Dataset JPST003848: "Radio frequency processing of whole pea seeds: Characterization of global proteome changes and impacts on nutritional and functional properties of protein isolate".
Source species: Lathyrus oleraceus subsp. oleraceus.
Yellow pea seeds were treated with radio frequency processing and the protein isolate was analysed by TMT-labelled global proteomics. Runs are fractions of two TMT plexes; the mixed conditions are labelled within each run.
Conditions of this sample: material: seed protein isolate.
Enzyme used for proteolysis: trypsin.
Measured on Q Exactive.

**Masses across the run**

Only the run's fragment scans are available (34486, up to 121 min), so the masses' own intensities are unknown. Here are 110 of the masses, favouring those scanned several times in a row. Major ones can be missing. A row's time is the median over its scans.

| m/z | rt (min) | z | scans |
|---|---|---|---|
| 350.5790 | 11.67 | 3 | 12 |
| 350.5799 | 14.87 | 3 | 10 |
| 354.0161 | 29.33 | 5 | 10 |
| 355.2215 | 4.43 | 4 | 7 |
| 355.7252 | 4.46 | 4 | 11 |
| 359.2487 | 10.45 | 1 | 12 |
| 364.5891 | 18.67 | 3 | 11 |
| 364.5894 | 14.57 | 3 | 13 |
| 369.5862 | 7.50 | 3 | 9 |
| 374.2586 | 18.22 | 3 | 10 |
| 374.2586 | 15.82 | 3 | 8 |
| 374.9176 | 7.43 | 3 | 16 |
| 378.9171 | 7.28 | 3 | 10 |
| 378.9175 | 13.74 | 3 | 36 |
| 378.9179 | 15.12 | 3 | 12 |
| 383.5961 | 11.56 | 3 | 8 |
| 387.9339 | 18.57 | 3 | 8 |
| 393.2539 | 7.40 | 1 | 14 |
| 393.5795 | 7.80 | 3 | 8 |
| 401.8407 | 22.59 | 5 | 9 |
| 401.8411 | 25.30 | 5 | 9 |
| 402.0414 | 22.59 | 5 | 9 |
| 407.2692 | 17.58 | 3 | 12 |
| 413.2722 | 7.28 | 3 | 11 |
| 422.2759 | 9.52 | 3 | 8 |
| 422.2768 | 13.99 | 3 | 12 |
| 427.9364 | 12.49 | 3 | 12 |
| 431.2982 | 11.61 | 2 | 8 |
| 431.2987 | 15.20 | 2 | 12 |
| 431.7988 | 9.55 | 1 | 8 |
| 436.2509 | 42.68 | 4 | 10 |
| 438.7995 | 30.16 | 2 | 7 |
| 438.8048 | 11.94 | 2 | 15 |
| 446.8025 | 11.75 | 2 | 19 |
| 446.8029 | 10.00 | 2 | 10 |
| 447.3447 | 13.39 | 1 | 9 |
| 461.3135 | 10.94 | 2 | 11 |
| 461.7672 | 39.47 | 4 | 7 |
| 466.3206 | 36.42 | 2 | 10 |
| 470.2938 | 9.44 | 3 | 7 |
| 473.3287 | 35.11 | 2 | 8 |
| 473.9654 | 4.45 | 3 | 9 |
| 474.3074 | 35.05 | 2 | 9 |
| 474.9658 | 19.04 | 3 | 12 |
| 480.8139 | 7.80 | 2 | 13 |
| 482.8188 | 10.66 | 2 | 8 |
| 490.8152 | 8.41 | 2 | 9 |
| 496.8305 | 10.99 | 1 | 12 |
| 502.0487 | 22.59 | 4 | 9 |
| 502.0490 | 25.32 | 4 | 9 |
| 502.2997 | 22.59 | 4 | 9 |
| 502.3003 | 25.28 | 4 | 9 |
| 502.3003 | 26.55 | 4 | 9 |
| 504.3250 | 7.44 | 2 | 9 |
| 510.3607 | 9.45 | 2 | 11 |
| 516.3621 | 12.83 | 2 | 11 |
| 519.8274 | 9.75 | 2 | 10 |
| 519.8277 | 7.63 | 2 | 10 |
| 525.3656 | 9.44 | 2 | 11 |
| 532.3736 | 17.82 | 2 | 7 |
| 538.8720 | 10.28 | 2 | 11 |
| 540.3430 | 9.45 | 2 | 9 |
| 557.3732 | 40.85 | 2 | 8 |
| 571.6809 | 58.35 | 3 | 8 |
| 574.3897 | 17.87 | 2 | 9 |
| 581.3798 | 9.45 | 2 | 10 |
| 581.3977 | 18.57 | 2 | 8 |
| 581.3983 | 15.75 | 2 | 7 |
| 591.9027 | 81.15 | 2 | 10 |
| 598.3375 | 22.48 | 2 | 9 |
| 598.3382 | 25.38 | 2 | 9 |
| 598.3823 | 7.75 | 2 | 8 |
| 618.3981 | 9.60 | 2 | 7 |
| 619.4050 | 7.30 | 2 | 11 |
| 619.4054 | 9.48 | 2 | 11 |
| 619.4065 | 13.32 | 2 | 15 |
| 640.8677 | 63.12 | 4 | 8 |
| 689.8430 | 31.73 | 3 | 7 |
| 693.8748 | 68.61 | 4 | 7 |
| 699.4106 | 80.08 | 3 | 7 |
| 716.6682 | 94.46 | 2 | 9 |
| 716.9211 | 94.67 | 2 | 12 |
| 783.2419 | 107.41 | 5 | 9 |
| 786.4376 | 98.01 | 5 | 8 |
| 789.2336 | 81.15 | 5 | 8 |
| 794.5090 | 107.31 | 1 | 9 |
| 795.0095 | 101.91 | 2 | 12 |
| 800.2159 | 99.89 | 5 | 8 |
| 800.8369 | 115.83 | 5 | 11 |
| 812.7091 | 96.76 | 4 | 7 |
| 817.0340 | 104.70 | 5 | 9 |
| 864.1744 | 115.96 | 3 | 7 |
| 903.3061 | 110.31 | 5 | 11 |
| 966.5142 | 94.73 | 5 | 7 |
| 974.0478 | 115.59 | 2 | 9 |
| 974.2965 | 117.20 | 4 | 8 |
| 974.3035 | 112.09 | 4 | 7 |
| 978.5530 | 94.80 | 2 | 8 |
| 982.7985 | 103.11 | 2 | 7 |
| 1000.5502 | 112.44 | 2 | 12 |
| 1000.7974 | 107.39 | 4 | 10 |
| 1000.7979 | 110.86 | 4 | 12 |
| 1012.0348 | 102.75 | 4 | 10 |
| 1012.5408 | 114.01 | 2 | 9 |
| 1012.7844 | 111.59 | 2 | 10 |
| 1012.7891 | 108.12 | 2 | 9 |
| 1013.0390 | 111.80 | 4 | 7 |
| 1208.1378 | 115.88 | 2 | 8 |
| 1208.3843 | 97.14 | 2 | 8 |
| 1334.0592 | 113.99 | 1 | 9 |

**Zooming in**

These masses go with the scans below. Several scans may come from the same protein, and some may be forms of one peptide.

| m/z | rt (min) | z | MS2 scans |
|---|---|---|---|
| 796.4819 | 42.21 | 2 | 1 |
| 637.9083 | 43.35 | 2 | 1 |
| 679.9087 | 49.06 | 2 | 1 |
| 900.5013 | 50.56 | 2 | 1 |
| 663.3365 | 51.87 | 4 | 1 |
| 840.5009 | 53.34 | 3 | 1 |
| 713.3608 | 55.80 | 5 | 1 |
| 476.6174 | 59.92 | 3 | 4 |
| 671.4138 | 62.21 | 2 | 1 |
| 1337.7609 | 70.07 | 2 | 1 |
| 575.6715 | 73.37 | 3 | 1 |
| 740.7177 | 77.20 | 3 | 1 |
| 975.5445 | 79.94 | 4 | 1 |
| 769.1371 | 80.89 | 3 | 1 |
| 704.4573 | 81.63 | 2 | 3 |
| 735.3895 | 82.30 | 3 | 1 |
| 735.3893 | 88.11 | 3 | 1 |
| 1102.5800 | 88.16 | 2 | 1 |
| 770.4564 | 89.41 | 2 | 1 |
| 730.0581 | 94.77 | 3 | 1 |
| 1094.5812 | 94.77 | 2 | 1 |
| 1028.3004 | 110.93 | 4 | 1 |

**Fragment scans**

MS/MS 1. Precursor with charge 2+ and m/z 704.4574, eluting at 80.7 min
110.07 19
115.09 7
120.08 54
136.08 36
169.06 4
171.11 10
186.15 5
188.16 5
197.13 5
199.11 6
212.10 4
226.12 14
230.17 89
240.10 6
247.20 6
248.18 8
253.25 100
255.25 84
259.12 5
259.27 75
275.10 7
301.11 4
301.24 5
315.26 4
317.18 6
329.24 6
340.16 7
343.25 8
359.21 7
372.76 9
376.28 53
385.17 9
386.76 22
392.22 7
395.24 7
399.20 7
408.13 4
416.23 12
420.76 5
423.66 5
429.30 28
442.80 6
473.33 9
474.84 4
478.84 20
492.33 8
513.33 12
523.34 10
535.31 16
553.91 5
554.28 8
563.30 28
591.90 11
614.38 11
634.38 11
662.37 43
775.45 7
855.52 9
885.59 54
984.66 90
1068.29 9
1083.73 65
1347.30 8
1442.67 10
Marked peaks: -
Assignment: none found

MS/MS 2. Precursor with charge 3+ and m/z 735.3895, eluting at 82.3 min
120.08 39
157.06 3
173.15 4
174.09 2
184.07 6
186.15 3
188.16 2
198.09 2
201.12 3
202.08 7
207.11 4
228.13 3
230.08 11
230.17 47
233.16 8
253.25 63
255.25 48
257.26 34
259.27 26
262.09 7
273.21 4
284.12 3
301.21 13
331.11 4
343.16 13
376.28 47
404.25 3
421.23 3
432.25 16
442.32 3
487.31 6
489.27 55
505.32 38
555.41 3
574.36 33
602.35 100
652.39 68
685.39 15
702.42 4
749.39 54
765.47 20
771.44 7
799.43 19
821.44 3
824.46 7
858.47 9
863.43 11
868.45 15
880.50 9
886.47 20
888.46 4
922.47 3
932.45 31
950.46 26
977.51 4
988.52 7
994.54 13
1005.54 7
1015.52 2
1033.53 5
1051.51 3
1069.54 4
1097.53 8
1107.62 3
Marked peaks:
376.28	y1
505.32	y2
652.39	y3
765.47	y4
880.50	y5
994.54	y6
1107.62	y7
301.21	b1
432.25	b2
489.27	b3
602.35	b4
749.39	b5
863.43	b6
950.46	b7
1097.53	b8
487.31	y2-H2O
977.51	y6-NH3
685.39	b5-CH4SO
799.43	b6-CH4SO
886.47	b7-CH4SO
932.45	b7-H2O
1033.53	b8-CH4SO
273.21	a1
404.25	a2
574.36	a4
922.47	a7
1069.54	a8
174.09	internal NS-CO
184.07	internal NS-H2O
202.08	internal NS
228.13	internal IN
230.08	internal ND
262.09	internal M[Oxidation]N
343.16	internal IND
120.08	imm(F)
230.17	whole tag
Assignment: [TMT6plex]-AMGIM[Oxidation]NSFINDIFEK[TMT6plex] 0.99
Source protein: Histone H2B (KIW84_052169, A0A9D4WP72)

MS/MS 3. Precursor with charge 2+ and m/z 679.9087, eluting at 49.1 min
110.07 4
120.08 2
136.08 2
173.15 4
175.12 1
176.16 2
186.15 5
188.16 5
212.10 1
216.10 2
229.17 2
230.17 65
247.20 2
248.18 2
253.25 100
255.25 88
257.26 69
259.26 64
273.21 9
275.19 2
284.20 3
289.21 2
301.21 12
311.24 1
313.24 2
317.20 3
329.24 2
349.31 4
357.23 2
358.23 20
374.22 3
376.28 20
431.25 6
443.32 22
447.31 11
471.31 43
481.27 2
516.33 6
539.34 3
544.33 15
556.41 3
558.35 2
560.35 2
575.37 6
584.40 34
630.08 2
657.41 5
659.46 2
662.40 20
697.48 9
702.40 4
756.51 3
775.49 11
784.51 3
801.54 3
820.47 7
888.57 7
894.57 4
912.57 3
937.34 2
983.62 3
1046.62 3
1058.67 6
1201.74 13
Marked peaks:
376.28	y1
539.34	y2
702.40	y3
317.20	b1
374.22	b2
431.25	b3
544.33	b4
657.41	b5
820.47	b6
289.21	a1
516.33	a4
136.08	imm(Y)
230.17	whole tag
Assignment: [TMT6plex]-SGGLIYYK[TMT6plex] 0.90
Source protein: Trafficking protein particle complex subunit (KIW84_021634, A0A9D4YAY4)
Likely co-fragmented peptide: [TMT6plex]-AGIIISQAK[TMT6plex] (2+), giving b2 358.23, y2 447.31, b3 471.31, y3 575.37, b4 584.40, y4 662.40, b5 697.48, y5 775.49, b6 784.51, y6 888.57, b7 912.57, y8 1058.67

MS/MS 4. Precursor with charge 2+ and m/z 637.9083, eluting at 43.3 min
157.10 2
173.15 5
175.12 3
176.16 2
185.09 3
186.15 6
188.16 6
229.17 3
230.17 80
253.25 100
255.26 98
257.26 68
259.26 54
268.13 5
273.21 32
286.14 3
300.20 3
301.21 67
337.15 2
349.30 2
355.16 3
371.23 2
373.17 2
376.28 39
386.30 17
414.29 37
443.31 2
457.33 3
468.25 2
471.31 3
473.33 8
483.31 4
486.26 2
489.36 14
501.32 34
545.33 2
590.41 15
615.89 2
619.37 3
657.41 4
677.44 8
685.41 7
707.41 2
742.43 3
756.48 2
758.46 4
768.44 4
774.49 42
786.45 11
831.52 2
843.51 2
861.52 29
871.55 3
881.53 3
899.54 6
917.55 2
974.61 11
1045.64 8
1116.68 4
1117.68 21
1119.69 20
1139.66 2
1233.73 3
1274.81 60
Marked peaks:
376.28	y1
489.36	y2
590.41	y3
677.44	y4
774.49	y5
861.52	y6
974.61	y7
301.21	b1
414.29	b2
501.32	b3
685.41	b5
786.45	b6
899.54	b7
756.48	y5-H2O
843.51	y6-H2O
483.31	b3-H2O
768.44	b6-H2O
881.53	b7-H2O
273.21	a1
386.30	a2
473.33	a3
657.41	a5
758.46	a6
871.55	a7
1274.81	p
268.13	internal PST-H2O
286.14	internal PST
373.17	internal SPST
230.17	whole tag
Assignment: [TMT6plex]-AISPSTIK[TMT6plex] 0.99
Source protein: Chalcone-flavonone isomerase family protein (KIW84_052157, A0A9D5AEJ6)

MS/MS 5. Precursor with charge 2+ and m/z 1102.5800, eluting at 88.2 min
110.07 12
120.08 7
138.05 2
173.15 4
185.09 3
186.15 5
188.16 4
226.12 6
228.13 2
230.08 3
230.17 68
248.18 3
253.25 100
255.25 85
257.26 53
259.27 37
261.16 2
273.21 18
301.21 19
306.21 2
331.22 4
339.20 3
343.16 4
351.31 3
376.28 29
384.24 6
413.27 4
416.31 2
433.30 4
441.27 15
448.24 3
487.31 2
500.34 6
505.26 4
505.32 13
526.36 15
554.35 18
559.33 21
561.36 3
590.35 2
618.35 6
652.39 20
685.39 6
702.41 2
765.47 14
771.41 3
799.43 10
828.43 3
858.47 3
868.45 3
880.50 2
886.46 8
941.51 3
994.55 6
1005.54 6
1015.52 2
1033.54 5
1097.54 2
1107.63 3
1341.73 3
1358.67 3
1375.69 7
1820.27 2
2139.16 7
The same neutral mass as scan 2, in a different charge state, but 6 min later. A modification may sit on another residue here, which would move the fragments between the two sites. Recurring here: that scan's b8, y1, y2, y3, y4, y5, y6 and y7.
Marked peaks:
376.28	y1
505.32	y2
652.39	y3
765.47	y4
880.50	y5
994.55	y6
1107.63	y7
1341.73	y9
301.21	b1
448.24	b2
505.26	b3
618.35	b4
1097.54	b8
487.31	y2-H2O
384.24	b2-CH4SO
441.27	b3-CH4SO
554.35	b4-CH4SO
685.39	b5-CH4SO
799.43	b6-CH4SO
886.46	b7-CH4SO
1033.54	b8-CH4SO
1375.69	b11-CH4SO
273.21	a1
590.35	a4
343.16	internal IND
120.08	imm(F)
230.17	whole tag
Assignment: [TMT6plex]-AM[Oxidation]GIMNSFINDIFEK[TMT6plex] 0.99
Source protein: Histone H2B (KIW84_052169, A0A9D4WP72)

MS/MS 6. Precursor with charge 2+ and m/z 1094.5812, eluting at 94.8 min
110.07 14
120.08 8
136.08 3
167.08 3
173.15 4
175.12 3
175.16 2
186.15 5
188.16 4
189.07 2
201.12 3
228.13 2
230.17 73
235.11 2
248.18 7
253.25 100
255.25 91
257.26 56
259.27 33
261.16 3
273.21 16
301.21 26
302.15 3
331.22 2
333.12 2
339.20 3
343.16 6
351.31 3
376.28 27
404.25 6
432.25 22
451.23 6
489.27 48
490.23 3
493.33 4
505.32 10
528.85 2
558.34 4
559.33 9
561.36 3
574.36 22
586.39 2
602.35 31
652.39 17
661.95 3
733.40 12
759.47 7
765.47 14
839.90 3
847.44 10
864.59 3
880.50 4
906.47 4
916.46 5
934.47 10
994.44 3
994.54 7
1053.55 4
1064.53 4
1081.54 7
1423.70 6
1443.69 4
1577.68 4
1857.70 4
Relative to scan 5, this peptide measures about 16.00 Da lighter. The peaks in common include scan 5's b1, y1, y2, y3, y4, y5 and y6. Shifted by that mass: scan 5's b2 to 432.25, b3 to 489.27, b4 to 602.35, b8 to 1081.54.
Marked peaks:
376.28	y1
505.32	y2
652.39	y3
765.47	y4
880.50	y5
994.54	y6
301.21	b1
432.25	b2
489.27	b3
602.35	b4
733.40	b5
847.44	b6
934.47	b7
1081.54	b8
1423.70	b11
916.46	b7-H2O
273.21	a1
404.25	a2
574.36	a4
906.47	a7
1053.55	a8
302.15	internal MGI
333.12	internal MNS
343.16	internal IND
490.23	internal FIND
120.08	imm(F)
230.17	whole tag
Assignment: [TMT6plex]-AMGIMNSFINDIFEK[TMT6plex] 0.99
Source protein: Histone H2B (KIW84_052169, A0A9D4WP72)

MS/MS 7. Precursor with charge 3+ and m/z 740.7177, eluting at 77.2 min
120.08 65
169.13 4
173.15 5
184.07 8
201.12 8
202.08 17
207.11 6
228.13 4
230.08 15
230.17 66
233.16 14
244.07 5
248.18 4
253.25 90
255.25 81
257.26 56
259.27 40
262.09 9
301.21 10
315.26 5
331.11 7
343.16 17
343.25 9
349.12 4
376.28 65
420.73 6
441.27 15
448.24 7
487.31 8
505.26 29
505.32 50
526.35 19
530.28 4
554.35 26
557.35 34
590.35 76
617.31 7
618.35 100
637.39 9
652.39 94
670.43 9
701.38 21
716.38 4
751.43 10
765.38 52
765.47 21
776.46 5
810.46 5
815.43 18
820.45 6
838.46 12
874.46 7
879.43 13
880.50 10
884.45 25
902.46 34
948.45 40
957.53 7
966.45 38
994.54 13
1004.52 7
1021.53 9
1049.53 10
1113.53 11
Against scan 2, the neutral mass is about 15.98 Da heavier. Shared peaks include that scan's b1, y1, y2, y3, y4, y5 and y6. Moved by the same mass: that scan's b2 to 448.24, b3 to 505.26, b4 to 618.35, b5 to 765.38, b6 to 879.43.
Marked peaks:
376.28	y1
505.32	y2
652.39	y3
765.47	y4
880.50	y5
994.54	y6
301.21	b1
448.24	b2
505.26	b3
618.35	b4
765.38	b5
879.43	b6
966.45	b7
1113.53	b8
487.31	y2-H2O
441.27	b3-CH4SO
554.35	b4-CH4SO
701.38	b5-CH4SO
815.43	b6-CH4SO
902.46	b7-CH4SO
948.45	b7-H2O
1049.53	b8-CH4SO
590.35	a4
184.07	internal NS-H2O
202.08	internal NS
228.13	internal IN
230.08	internal ND
262.09	internal M[Oxidation]N
331.11	internal M[Oxidation]NS-H2O
343.16	internal IND
349.12	internal M[Oxidation]NS
120.08	imm(F)
230.17	whole tag
Assignment: [TMT6plex]-AM[Oxidation]GIM[Oxidation]NSFINDIFEK[TMT6plex] 0.99
Source protein: Histone H2B (KIW84_052169, A0A9D4WP72)

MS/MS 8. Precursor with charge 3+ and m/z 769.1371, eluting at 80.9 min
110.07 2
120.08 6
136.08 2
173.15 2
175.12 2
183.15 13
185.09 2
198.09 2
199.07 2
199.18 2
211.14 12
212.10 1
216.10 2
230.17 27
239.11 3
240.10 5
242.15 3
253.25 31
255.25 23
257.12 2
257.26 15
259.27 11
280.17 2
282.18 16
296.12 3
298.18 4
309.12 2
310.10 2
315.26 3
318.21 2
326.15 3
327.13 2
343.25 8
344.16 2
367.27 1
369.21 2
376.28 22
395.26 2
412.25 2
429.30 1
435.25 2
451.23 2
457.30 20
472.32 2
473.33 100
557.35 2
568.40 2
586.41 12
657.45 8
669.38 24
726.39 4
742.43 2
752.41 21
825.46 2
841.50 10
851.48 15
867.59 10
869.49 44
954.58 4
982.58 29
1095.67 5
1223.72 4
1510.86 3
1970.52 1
Marked peaks:
376.28	y1
473.33	y2
586.41	y3
657.45	y4
867.59	y6
343.25	b1
457.30	b2
669.38	b4
869.49	b6
982.58	b7
1095.67	b8
1223.72	b9
568.40	y3-H2O
752.41	b5-H2O
851.48	b6-H2O
315.26	a1
429.30	a2
841.50	a6
954.58	a7
183.15	internal PL-CO
185.09	internal SP
198.09	internal QS-H2O
211.14	internal PL
212.10	internal NP
216.10	internal QS
242.15	internal LQ
257.12	internal QQ
280.17	internal SPL-H2O
282.18	internal PLA
298.18	internal SPL
326.15	internal QQS-H2O
327.13	internal NPD
344.16	internal QQS
369.21	internal SPLA
395.26	internal PLAL
230.17	whole tag
Assignment: [TMT6plex]-LNPDTVLLQQSPLALPK[TMT6plex] 0.99
Source protein: Xaa-Pro aminopeptidase (KIW84_024668, A0A9D5BD02)

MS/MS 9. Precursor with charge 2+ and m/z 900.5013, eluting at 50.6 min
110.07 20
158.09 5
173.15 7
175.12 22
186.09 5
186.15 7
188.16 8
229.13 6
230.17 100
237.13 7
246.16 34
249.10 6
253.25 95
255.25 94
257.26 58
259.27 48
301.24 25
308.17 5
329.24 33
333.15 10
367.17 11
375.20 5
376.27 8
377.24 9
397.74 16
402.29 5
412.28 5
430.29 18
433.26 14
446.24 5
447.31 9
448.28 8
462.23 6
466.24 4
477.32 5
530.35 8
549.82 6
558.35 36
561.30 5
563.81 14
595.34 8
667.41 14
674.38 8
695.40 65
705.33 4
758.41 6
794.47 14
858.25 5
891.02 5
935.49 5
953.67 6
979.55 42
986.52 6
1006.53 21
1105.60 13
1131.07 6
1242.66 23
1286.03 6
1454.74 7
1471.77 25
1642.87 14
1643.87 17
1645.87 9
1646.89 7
Marked peaks:
175.12	y1
246.16	y2
375.20	y3
462.23	y4
561.30	y5
674.38	y6
935.49	y8
1006.53	y9
1105.60	y10
1242.66	y11
1471.77	y13
329.24	b1
430.29	b2
558.35	b3
695.40	b4
794.47	b5
979.55	b7
563.81	b8^2
158.09	y1-NH3
229.13	y2-NH3
1454.74	y13-NH3
412.28	b2-H2O
301.24	a1
402.29	a2
530.35	a3
667.41	a4
186.09	internal AN
237.13	internal HV
308.17	internal HVA
333.15	internal ANF
367.17	internal TQH
446.24	internal ANFL
466.24	internal TQHV
110.07	imm(H)
230.17	whole tag
Assignment: [TMT6plex]-VTQHVANFLVSEAR 0.99
Source protein: folate gamma-glutamyl hydrolase (KIW84_056597, A0A9D4X0Z7)

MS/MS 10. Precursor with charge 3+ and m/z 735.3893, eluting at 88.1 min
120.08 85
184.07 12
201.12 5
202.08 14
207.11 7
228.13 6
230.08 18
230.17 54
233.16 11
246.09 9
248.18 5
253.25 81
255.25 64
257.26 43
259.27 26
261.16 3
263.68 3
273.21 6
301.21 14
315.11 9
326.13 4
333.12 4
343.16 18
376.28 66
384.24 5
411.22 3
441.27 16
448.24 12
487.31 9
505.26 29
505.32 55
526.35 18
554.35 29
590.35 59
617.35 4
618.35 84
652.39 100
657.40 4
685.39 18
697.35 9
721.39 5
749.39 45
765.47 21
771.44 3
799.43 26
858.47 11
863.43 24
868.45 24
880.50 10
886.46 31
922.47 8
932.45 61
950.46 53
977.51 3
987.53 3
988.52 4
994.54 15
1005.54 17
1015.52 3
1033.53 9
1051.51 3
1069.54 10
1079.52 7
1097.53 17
Same precursor as scan 2, but 6 min later. A modification may sit on another residue here, which would move the fragments between the two sites. Shared peaks include that scan's b7, b8, y1, y2, y3, y4, y5 and y6.
Marked peaks:
376.28	y1
505.32	y2
652.39	y3
765.47	y4
880.50	y5
994.54	y6
301.21	b1
448.24	b2
505.26	b3
618.35	b4
749.39	b5
863.43	b6
950.46	b7
1097.53	b8
487.31	y2-H2O
977.51	y6-NH3
384.24	b2-CH4SO
441.27	b3-CH4SO
554.35	b4-CH4SO
685.39	b5-CH4SO
799.43	b6-CH4SO
886.46	b7-CH4SO
932.45	b7-H2O
1033.53	b8-CH4SO
1079.52	b8-H2O
273.21	a1
590.35	a4
721.39	a5
922.47	a7
1069.54	a8
184.07	internal NS-H2O
202.08	internal NS
228.13	internal IN
230.08	internal ND
233.16	internal FI-CO
246.09	internal MN
261.16	internal FI
315.11	internal MNS-H2O
333.12	internal MNS
343.16	internal IND
120.08	imm(F)
230.17	whole tag
Assignment: [TMT6plex]-AM[Oxidation]GIMNSFINDIFEK[TMT6plex] 0.99
Source protein: Histone H2B (KIW84_052169, A0A9D4WP72)

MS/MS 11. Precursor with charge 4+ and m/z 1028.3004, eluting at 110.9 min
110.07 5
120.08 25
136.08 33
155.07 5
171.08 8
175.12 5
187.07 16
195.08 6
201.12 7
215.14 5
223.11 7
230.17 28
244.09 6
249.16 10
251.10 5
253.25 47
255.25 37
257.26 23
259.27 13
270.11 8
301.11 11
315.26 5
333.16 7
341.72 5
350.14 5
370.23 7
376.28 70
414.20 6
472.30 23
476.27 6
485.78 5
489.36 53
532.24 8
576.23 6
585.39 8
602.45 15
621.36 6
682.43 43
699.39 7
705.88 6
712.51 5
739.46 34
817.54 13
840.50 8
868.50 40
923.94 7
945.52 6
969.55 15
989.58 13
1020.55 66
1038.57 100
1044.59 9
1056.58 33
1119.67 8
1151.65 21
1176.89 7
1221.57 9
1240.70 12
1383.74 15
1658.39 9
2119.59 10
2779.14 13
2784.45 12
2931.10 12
Marked peaks:
376.28	y1
489.36	y2
602.45	y3
817.54	y5
989.58	y7
1383.74	y11
472.30	b2
682.43	b4
739.46	b5
868.50	b6
969.55	b7
1056.58	b8
1240.70	b10
2784.45	b24
1038.57	b8-H2O
1151.65	b9-H2O
315.26	a1
187.07	internal GE
201.12	internal SI
215.14	internal TI
223.11	internal SY-CO
251.10	internal SY
301.11	internal DNA
333.16	internal NAF
414.20	internal LDNA
120.08	imm(F)
136.08	imm(Y)
230.17	whole tag
Assignment: [TMT6plex]-IEPLGETSIASTISYLDNAFVYIGSSYGDSQLIK[TMT6plex] 0.90
Source protein: DNA damage-binding protein 1 (KIW84_071575, A0A9D4VKK3)

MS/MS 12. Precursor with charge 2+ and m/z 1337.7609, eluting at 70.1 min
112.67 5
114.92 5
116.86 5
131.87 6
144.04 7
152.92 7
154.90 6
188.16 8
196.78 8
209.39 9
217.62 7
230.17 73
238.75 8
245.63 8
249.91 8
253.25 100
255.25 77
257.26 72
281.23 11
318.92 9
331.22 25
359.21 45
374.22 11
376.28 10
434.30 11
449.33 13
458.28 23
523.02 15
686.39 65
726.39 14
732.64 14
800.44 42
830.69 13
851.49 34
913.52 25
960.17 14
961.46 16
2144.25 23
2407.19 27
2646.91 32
Marked peaks:
376.28	y1
851.49	y6
359.21	b1
458.28	b2
686.39	b4
800.44	b5
913.52	b6
331.22	a1
230.17	whole tag
Assignment: [TMT6plex]-EVLDNLIYNYK[TMT6plex]PTYGGK[TMT6plex] 0.90
Source protein: folate gamma-glutamyl hydrolase (KIW84_056597, A0A9D4X0Z7)

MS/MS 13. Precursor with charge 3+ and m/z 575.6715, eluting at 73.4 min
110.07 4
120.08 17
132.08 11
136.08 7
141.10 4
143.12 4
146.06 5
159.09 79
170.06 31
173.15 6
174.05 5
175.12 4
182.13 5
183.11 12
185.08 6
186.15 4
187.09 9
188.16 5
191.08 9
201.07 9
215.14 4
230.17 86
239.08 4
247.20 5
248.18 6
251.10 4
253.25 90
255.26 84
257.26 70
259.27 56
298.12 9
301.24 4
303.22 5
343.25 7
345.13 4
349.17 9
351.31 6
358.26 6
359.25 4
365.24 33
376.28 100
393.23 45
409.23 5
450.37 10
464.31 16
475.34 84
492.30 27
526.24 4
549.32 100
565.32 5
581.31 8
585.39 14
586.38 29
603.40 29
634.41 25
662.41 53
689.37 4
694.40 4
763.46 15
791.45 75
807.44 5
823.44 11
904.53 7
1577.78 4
Marked peaks: -
Assignment: no reliable match

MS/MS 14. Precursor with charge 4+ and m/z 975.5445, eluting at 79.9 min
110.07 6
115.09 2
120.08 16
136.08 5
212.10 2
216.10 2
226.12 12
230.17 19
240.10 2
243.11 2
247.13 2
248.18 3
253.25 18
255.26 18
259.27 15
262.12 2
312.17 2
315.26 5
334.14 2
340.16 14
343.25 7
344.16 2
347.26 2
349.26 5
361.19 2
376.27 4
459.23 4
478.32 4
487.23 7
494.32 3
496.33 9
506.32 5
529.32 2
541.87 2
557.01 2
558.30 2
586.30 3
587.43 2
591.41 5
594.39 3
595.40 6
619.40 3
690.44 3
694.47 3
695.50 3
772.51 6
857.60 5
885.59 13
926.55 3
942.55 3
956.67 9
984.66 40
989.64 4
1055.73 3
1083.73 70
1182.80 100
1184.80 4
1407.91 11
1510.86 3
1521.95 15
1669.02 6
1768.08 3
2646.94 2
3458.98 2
Marked peaks: -
Assignment: none found

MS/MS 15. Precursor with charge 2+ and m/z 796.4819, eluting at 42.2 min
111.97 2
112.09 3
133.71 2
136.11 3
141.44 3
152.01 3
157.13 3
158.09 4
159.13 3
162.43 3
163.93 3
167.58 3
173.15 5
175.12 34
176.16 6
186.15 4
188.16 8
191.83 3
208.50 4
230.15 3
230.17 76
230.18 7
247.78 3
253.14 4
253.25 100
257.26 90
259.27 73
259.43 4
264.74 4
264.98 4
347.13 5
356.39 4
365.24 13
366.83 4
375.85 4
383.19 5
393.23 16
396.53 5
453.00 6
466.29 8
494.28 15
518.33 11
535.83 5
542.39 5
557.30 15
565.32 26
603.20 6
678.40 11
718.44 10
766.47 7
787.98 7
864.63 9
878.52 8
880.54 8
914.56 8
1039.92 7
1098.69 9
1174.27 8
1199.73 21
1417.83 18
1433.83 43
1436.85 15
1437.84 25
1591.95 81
Marked peaks:
175.12	y1
557.30	y5
914.56	y6
1098.69	y8
1199.73	y9
393.23	b1
494.28	b2
565.32	b3
678.40	b4
518.33	b5^2
158.09	y1-NH3
365.24	a1
466.29	a2
1591.95	p
383.19	internal PLGD
542.39	internal AIK[TMT6plex]
112.09	imm(R-NH3)
230.17	whole tag
Assignment: [TMT6plex]-YTAIK[TMT6plex]PLGDR 0.99
Source protein: 20 kDa chaperonin, chloroplastic (KIW84_013778, A0A9D5GY82)

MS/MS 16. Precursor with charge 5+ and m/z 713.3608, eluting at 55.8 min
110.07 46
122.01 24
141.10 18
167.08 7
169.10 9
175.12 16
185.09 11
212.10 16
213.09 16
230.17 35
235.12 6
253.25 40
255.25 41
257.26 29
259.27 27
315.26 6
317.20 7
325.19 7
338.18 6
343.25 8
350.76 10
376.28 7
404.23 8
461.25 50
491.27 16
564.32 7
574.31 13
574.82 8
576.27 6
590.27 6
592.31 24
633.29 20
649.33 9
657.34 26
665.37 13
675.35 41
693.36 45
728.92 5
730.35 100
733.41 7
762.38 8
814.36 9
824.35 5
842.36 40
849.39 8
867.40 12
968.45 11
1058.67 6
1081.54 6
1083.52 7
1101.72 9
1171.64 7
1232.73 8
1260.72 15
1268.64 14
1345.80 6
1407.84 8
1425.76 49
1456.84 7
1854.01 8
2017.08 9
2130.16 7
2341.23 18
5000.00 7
Marked peaks:
175.12	y1
461.25	y5
576.27	y6
633.29	y7
730.35	y8
867.40	y9
968.45	y10
1081.54	y11
1854.01	y18
2017.08	y19
2130.16	y20
2341.23	y22
317.20	b1
404.23	b2
491.27	b3
592.31	b4
693.36	b5
842.36	b6
849.39	y9-H2O
574.31	b4-H2O
675.35	b5-H2O
824.35	b6-H2O
564.32	a4
665.37	a5
814.36	a6
141.10	internal PA-CO
169.10	internal PA
185.09	internal PD-CO
212.10	internal PN
213.09	internal PD
235.12	internal HP
325.19	internal PNL
110.07	imm(H)
230.17	whole tag
Assignment: [+229.1629]-SSSTTC[+45.9877]PAPDPNLYHRPVIGILTHPGDGATGR 0.90
Source protein: folate gamma-glutamyl hydrolase (KIW84_056597, A0A9D4X0Z7)

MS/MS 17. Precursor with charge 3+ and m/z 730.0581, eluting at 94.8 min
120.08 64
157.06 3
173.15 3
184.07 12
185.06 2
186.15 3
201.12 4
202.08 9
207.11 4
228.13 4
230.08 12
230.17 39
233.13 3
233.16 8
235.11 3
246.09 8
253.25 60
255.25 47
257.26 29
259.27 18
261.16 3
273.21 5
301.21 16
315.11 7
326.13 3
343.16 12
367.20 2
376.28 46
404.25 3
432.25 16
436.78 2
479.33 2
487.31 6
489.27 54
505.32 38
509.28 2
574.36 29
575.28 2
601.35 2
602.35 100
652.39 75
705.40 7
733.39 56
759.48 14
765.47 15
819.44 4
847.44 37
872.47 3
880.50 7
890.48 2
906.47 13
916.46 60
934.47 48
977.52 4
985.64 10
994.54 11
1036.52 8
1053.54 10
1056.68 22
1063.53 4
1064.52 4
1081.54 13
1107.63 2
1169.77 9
Same neutral mass as scan 6, at another charge and at about the same time. Recurring here: scan 6's b7, b8, y1, y2, y3, y4, y5 and y6.
Marked peaks:
376.28	y1
505.32	y2
652.39	y3
765.47	y4
880.50	y5
994.54	y6
1107.63	y7
301.21	b1
432.25	b2
489.27	b3
602.35	b4
733.39	b5
847.44	b6
934.47	b7
1081.54	b8
487.31	y2-H2O
977.52	y6-NH3
916.46	b7-H2O
1063.53	b8-H2O
1064.52	b8-NH3
273.21	a1
404.25	a2
574.36	a4
705.40	a5
819.44	a6
906.47	a7
1053.54	a8
184.07	internal NS-H2O
202.08	internal NS
207.11	internal SF-CO
228.13	internal IN
230.08	internal ND
233.16	internal FI-CO
235.11	internal SF
246.09	internal MN
261.16	internal FI
343.16	internal IND
120.08	imm(F)
230.17	whole tag
Assignment: [TMT6plex]-AMGIMNSFINDIFEK[TMT6plex] 0.99
Source protein: Histone H2B (KIW84_052169, A0A9D4WP72)

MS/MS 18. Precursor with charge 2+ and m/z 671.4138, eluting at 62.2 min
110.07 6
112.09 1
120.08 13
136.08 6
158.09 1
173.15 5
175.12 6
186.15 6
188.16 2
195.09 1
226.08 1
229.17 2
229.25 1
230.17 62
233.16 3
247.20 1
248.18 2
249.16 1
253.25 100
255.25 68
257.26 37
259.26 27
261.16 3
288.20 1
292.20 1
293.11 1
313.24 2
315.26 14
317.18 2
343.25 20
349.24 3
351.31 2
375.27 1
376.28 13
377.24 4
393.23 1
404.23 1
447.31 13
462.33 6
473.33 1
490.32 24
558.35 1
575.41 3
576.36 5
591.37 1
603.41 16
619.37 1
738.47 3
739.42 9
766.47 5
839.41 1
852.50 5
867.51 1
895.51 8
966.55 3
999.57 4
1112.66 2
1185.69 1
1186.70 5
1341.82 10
Marked peaks:
376.28	y1
447.31	y2
576.36	y3
739.42	y4
852.50	y5
999.57	y6
343.25	b1
490.32	b2
603.41	b3
766.47	b4
895.51	b5
966.55	b6
558.35	y3-H2O
315.26	a1
462.33	a2
575.41	a3
738.47	a4
867.51	a5
1341.82	p
120.08	imm(F)
136.08	imm(Y)
230.17	whole tag
Assignment: [TMT6plex]-LFLYEAK[TMT6plex] 0.99
Source protein: Eukaryotic translation initiation factor 3 subunit L (KIW84_050768, A0A9D5ACW5)

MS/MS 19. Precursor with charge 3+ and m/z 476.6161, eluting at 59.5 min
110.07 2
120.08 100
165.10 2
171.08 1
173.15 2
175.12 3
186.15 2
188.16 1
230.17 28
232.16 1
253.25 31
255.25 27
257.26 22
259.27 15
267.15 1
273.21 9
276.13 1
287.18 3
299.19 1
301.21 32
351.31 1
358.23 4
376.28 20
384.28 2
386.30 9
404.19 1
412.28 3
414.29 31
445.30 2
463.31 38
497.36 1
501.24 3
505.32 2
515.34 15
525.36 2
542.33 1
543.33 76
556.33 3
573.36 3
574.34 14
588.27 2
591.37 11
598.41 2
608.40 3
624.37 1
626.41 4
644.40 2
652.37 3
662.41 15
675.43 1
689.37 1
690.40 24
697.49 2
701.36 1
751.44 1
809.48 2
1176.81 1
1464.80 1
Marked peaks:
376.28	y1
463.31	y2
232.16	y2^2
591.37	y3
301.21	b1
414.29	b2
543.33	b3
690.40	b4
445.30	y2-H2O
573.36	y3-H2O
574.34	y3-NH3
287.18	y3-H2O^2
273.21	a1
386.30	a2
515.34	a3
662.41	a4
276.13	internal FQ
120.08	imm(F)
230.17	whole tag
Assignment: [TMT6plex]-AIEFFQSK[TMT6plex] 0.99
Source protein: Chalcone-flavonone isomerase family protein (KIW84_052157, A0A9D5AEJ6)
Likely co-fragmented peptide: [TMT6plex]-AILTVLSPNDR (3+), giving y1 175.12, y3 404.19, y4 501.24, y5 588.27, y6 701.36

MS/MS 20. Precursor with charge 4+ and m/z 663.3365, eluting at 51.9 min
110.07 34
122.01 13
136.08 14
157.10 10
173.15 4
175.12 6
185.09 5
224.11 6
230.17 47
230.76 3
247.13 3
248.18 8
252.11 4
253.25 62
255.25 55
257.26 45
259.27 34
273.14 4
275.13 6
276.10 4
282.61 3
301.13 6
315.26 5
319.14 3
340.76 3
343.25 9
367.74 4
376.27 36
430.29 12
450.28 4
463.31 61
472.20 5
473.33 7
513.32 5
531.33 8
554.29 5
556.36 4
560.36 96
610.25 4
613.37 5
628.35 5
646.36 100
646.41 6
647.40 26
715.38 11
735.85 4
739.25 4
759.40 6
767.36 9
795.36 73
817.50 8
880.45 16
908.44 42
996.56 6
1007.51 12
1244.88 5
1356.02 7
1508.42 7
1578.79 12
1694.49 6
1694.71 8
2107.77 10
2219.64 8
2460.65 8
Marked peaks:
376.27	y1
463.31	y2
560.36	y3
647.40	y4
817.50	y6
343.25	b1
430.29	b2
531.33	b3
646.36	b4
795.36	b5
908.44	b6
513.32	b3-H2O
628.35	b4-H2O
315.26	a1
767.36	a5
880.45	a6
157.10	internal SP-CO
185.09	internal SP
247.13	internal HH-CO
273.14	internal HY-CO
275.13	internal HH
301.13	internal HY
110.07	imm(H)
136.08	imm(Y)
230.17	whole tag
Assignment: [+229.1629]-LSTDC[+45.9877]LIMQN[+0.9840]HHYGISPSK[+229.1629] selected as M+1 0.65; else [+229.1629]-LSTDC[+45.9877]LIMQ[+0.9840]NHHYGISPSK[+229.1629] selected as M+1 0.15; else [+229.1629]-LSTDC[+45.9877]LIMQNHHYGISPSK[+229.1629] selected as M+2 0.05
Deamidation and a 13C precursor both add about 1 Da.
Source protein: folate gamma-glutamyl hydrolase (KIW84_056597, A0A9D4X0Z7)

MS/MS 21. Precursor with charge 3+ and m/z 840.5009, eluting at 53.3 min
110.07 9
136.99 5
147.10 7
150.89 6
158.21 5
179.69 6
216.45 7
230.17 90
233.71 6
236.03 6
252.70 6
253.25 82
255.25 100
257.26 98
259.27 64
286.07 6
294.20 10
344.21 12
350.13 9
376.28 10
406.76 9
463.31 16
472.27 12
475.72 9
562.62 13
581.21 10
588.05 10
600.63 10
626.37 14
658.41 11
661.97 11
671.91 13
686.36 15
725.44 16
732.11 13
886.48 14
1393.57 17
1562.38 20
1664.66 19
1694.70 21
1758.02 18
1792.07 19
Marked peaks:
376.28	y1
463.31	y2
626.37	y3
725.44	y4
344.21	b1
472.27	b2
686.36	b4
886.48	b6
671.91	b8^2
230.17	whole tag
Assignment: [TMT6plex]-NQVDISVK[TMT6plex]PGAQVVYSK[TMT6plex] 0.90
Source protein: 20 kDa chaperonin, chloroplastic (KIW84_013778, A0A9D5GY82)

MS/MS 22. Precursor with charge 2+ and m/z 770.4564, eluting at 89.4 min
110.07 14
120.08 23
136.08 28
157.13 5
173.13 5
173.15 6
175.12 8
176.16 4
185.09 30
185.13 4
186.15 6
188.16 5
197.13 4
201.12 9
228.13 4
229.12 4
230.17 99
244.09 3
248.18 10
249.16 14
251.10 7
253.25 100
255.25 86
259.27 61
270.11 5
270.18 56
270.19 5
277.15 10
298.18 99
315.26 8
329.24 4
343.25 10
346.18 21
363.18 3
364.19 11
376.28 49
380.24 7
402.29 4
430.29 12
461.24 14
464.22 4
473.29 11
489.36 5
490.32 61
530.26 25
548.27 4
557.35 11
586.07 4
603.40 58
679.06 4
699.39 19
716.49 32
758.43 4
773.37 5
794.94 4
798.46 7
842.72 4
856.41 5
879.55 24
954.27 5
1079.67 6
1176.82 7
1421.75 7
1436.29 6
Marked peaks:
376.28	y1
490.32	y2
603.40	y3
716.49	y4
879.55	y5
1079.67	y7
185.09	b2
298.18	b3
461.24	b4
548.27	b5
473.29	y2-NH3
530.26	b5-H2O
270.18	a3
157.13	internal AI-CO
173.13	internal SL-CO
185.13	internal AI
201.12	internal SL
228.13	internal IN
249.16	internal IY-CO
251.10	internal YS
277.15	internal IY
346.18	internal IYS-H2O
364.19	internal IYS
136.08	imm(Y)
230.17	whole tag
Assignment: [Acetyl]-AAIYSLYIINK[TMT6plex] 0.99
Source protein: Trafficking protein particle complex subunit (KIW84_021634, A0A9D4YAY4)

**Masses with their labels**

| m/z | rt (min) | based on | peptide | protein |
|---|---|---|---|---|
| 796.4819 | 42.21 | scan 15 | [TMT6plex]-YTAIK[TMT6plex]PLGDR | 20 kDa chaperonin, chloroplastic (A0A9D5GY82) |
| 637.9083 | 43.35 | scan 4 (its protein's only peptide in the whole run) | [TMT6plex]-AISPSTIK[TMT6plex] | Chalcone-flavonone isomerase family protein (A0A9D5AEJ6) (rests on one peptide) |
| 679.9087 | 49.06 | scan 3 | [TMT6plex]-SGGLIYYK[TMT6plex] | Trafficking protein particle complex subunit (A0A9D4YAY4) |
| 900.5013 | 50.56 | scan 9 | [TMT6plex]-VTQHVANFLVSEAR | folate gamma-glutamyl hydrolase (A0A9D4X0Z7) |
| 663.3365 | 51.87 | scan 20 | [+229.1629]-LSTDC[+45.9877]LIMQN[+0.9840]HHYGISPSK[+229.1629] selected as M+1 (uncertain) | folate gamma-glutamyl hydrolase (A0A9D4X0Z7) |
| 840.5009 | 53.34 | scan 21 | [TMT6plex]-NQVDISVK[TMT6plex]PGAQVVYSK[TMT6plex] | 20 kDa chaperonin, chloroplastic (A0A9D5GY82) |
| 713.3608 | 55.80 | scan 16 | [+229.1629]-SSSTTC[+45.9877]PAPDPNLYHRPVIGILTHPGDGATGR | folate gamma-glutamyl hydrolase (A0A9D4X0Z7) |
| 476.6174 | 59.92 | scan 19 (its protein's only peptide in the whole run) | [TMT6plex]-AIEFFQSK[TMT6plex] | Chalcone-flavonone isomerase family protein (A0A9D5AEJ6) (rests on one peptide) |
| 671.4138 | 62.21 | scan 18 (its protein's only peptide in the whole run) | [TMT6plex]-LFLYEAK[TMT6plex] | Eukaryotic translation initiation factor 3 subunit L (A0A9D5ACW5) (rests on one peptide) |
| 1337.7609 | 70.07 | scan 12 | [TMT6plex]-EVLDNLIYNYK[TMT6plex]PTYGGK[TMT6plex] | folate gamma-glutamyl hydrolase (A0A9D4X0Z7) |
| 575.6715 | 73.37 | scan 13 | unassigned | - |
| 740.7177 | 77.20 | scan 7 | [TMT6plex]-AM[Oxidation]GIM[Oxidation]NSFINDIFEK[TMT6plex] | Histone H2B (A0A9D4WP72) |
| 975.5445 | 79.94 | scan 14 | unassigned | - |
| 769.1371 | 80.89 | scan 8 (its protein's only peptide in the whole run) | [TMT6plex]-LNPDTVLLQQSPLALPK[TMT6plex] | Xaa-Pro aminopeptidase (A0A9D5BD02) (rests on one peptide) |
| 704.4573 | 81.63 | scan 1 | unassigned | - |
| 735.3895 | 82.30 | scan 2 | [TMT6plex]-AMGIM[Oxidation]NSFINDIFEK[TMT6plex] | Histone H2B (A0A9D4WP72) |
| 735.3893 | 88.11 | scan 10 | [TMT6plex]-AM[Oxidation]GIMNSFINDIFEK[TMT6plex] | Histone H2B (A0A9D4WP72) |
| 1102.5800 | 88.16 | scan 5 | [TMT6plex]-AM[Oxidation]GIMNSFINDIFEK[TMT6plex] | Histone H2B (A0A9D4WP72) |
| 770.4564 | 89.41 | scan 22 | [Acetyl]-AAIYSLYIINK[TMT6plex] | Trafficking protein particle complex subunit (A0A9D4YAY4) |
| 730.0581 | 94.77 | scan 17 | [TMT6plex]-AMGIMNSFINDIFEK[TMT6plex] | Histone H2B (A0A9D4WP72) |
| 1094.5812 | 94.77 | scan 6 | [TMT6plex]-AMGIMNSFINDIFEK[TMT6plex] | Histone H2B (A0A9D4WP72) |
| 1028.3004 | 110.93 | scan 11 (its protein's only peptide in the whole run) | [TMT6plex]-IEPLGETSIASTISYLDNAFVYIGSSYGDSQLIK[TMT6plex] | DNA damage-binding protein 1 (A0A9D4VKK3) (rests on one peptide) |

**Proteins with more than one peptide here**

- Scans 3 and 22: 2 peptides of Trafficking protein particle complex subunit (KIW84_021634, A0A9D4YAY4). These scans cover residues 2-20 of its 141 residues.
- Scans 4 and 19: 2 peptides of Chalcone-flavonone isomerase family protein (KIW84_052157, A0A9D5AEJ6). These scans cover residues 144-151 and 205-212 of its 224 residues.
- Scans 9, 12, 16 and 20: 4 peptides of folate gamma-glutamyl hydrolase (KIW84_056597, A0A9D4X0Z7). These scans cover residues 32-63, 202-220, 284-297 and 307-323 of its 335 residues.
- Scans 15 and 21: 2 peptides of 20 kDa chaperonin, chloroplastic (KIW84_013778, A0A9D5GY82). These scans cover residues 60-69 and 112-128 of its 254 residues.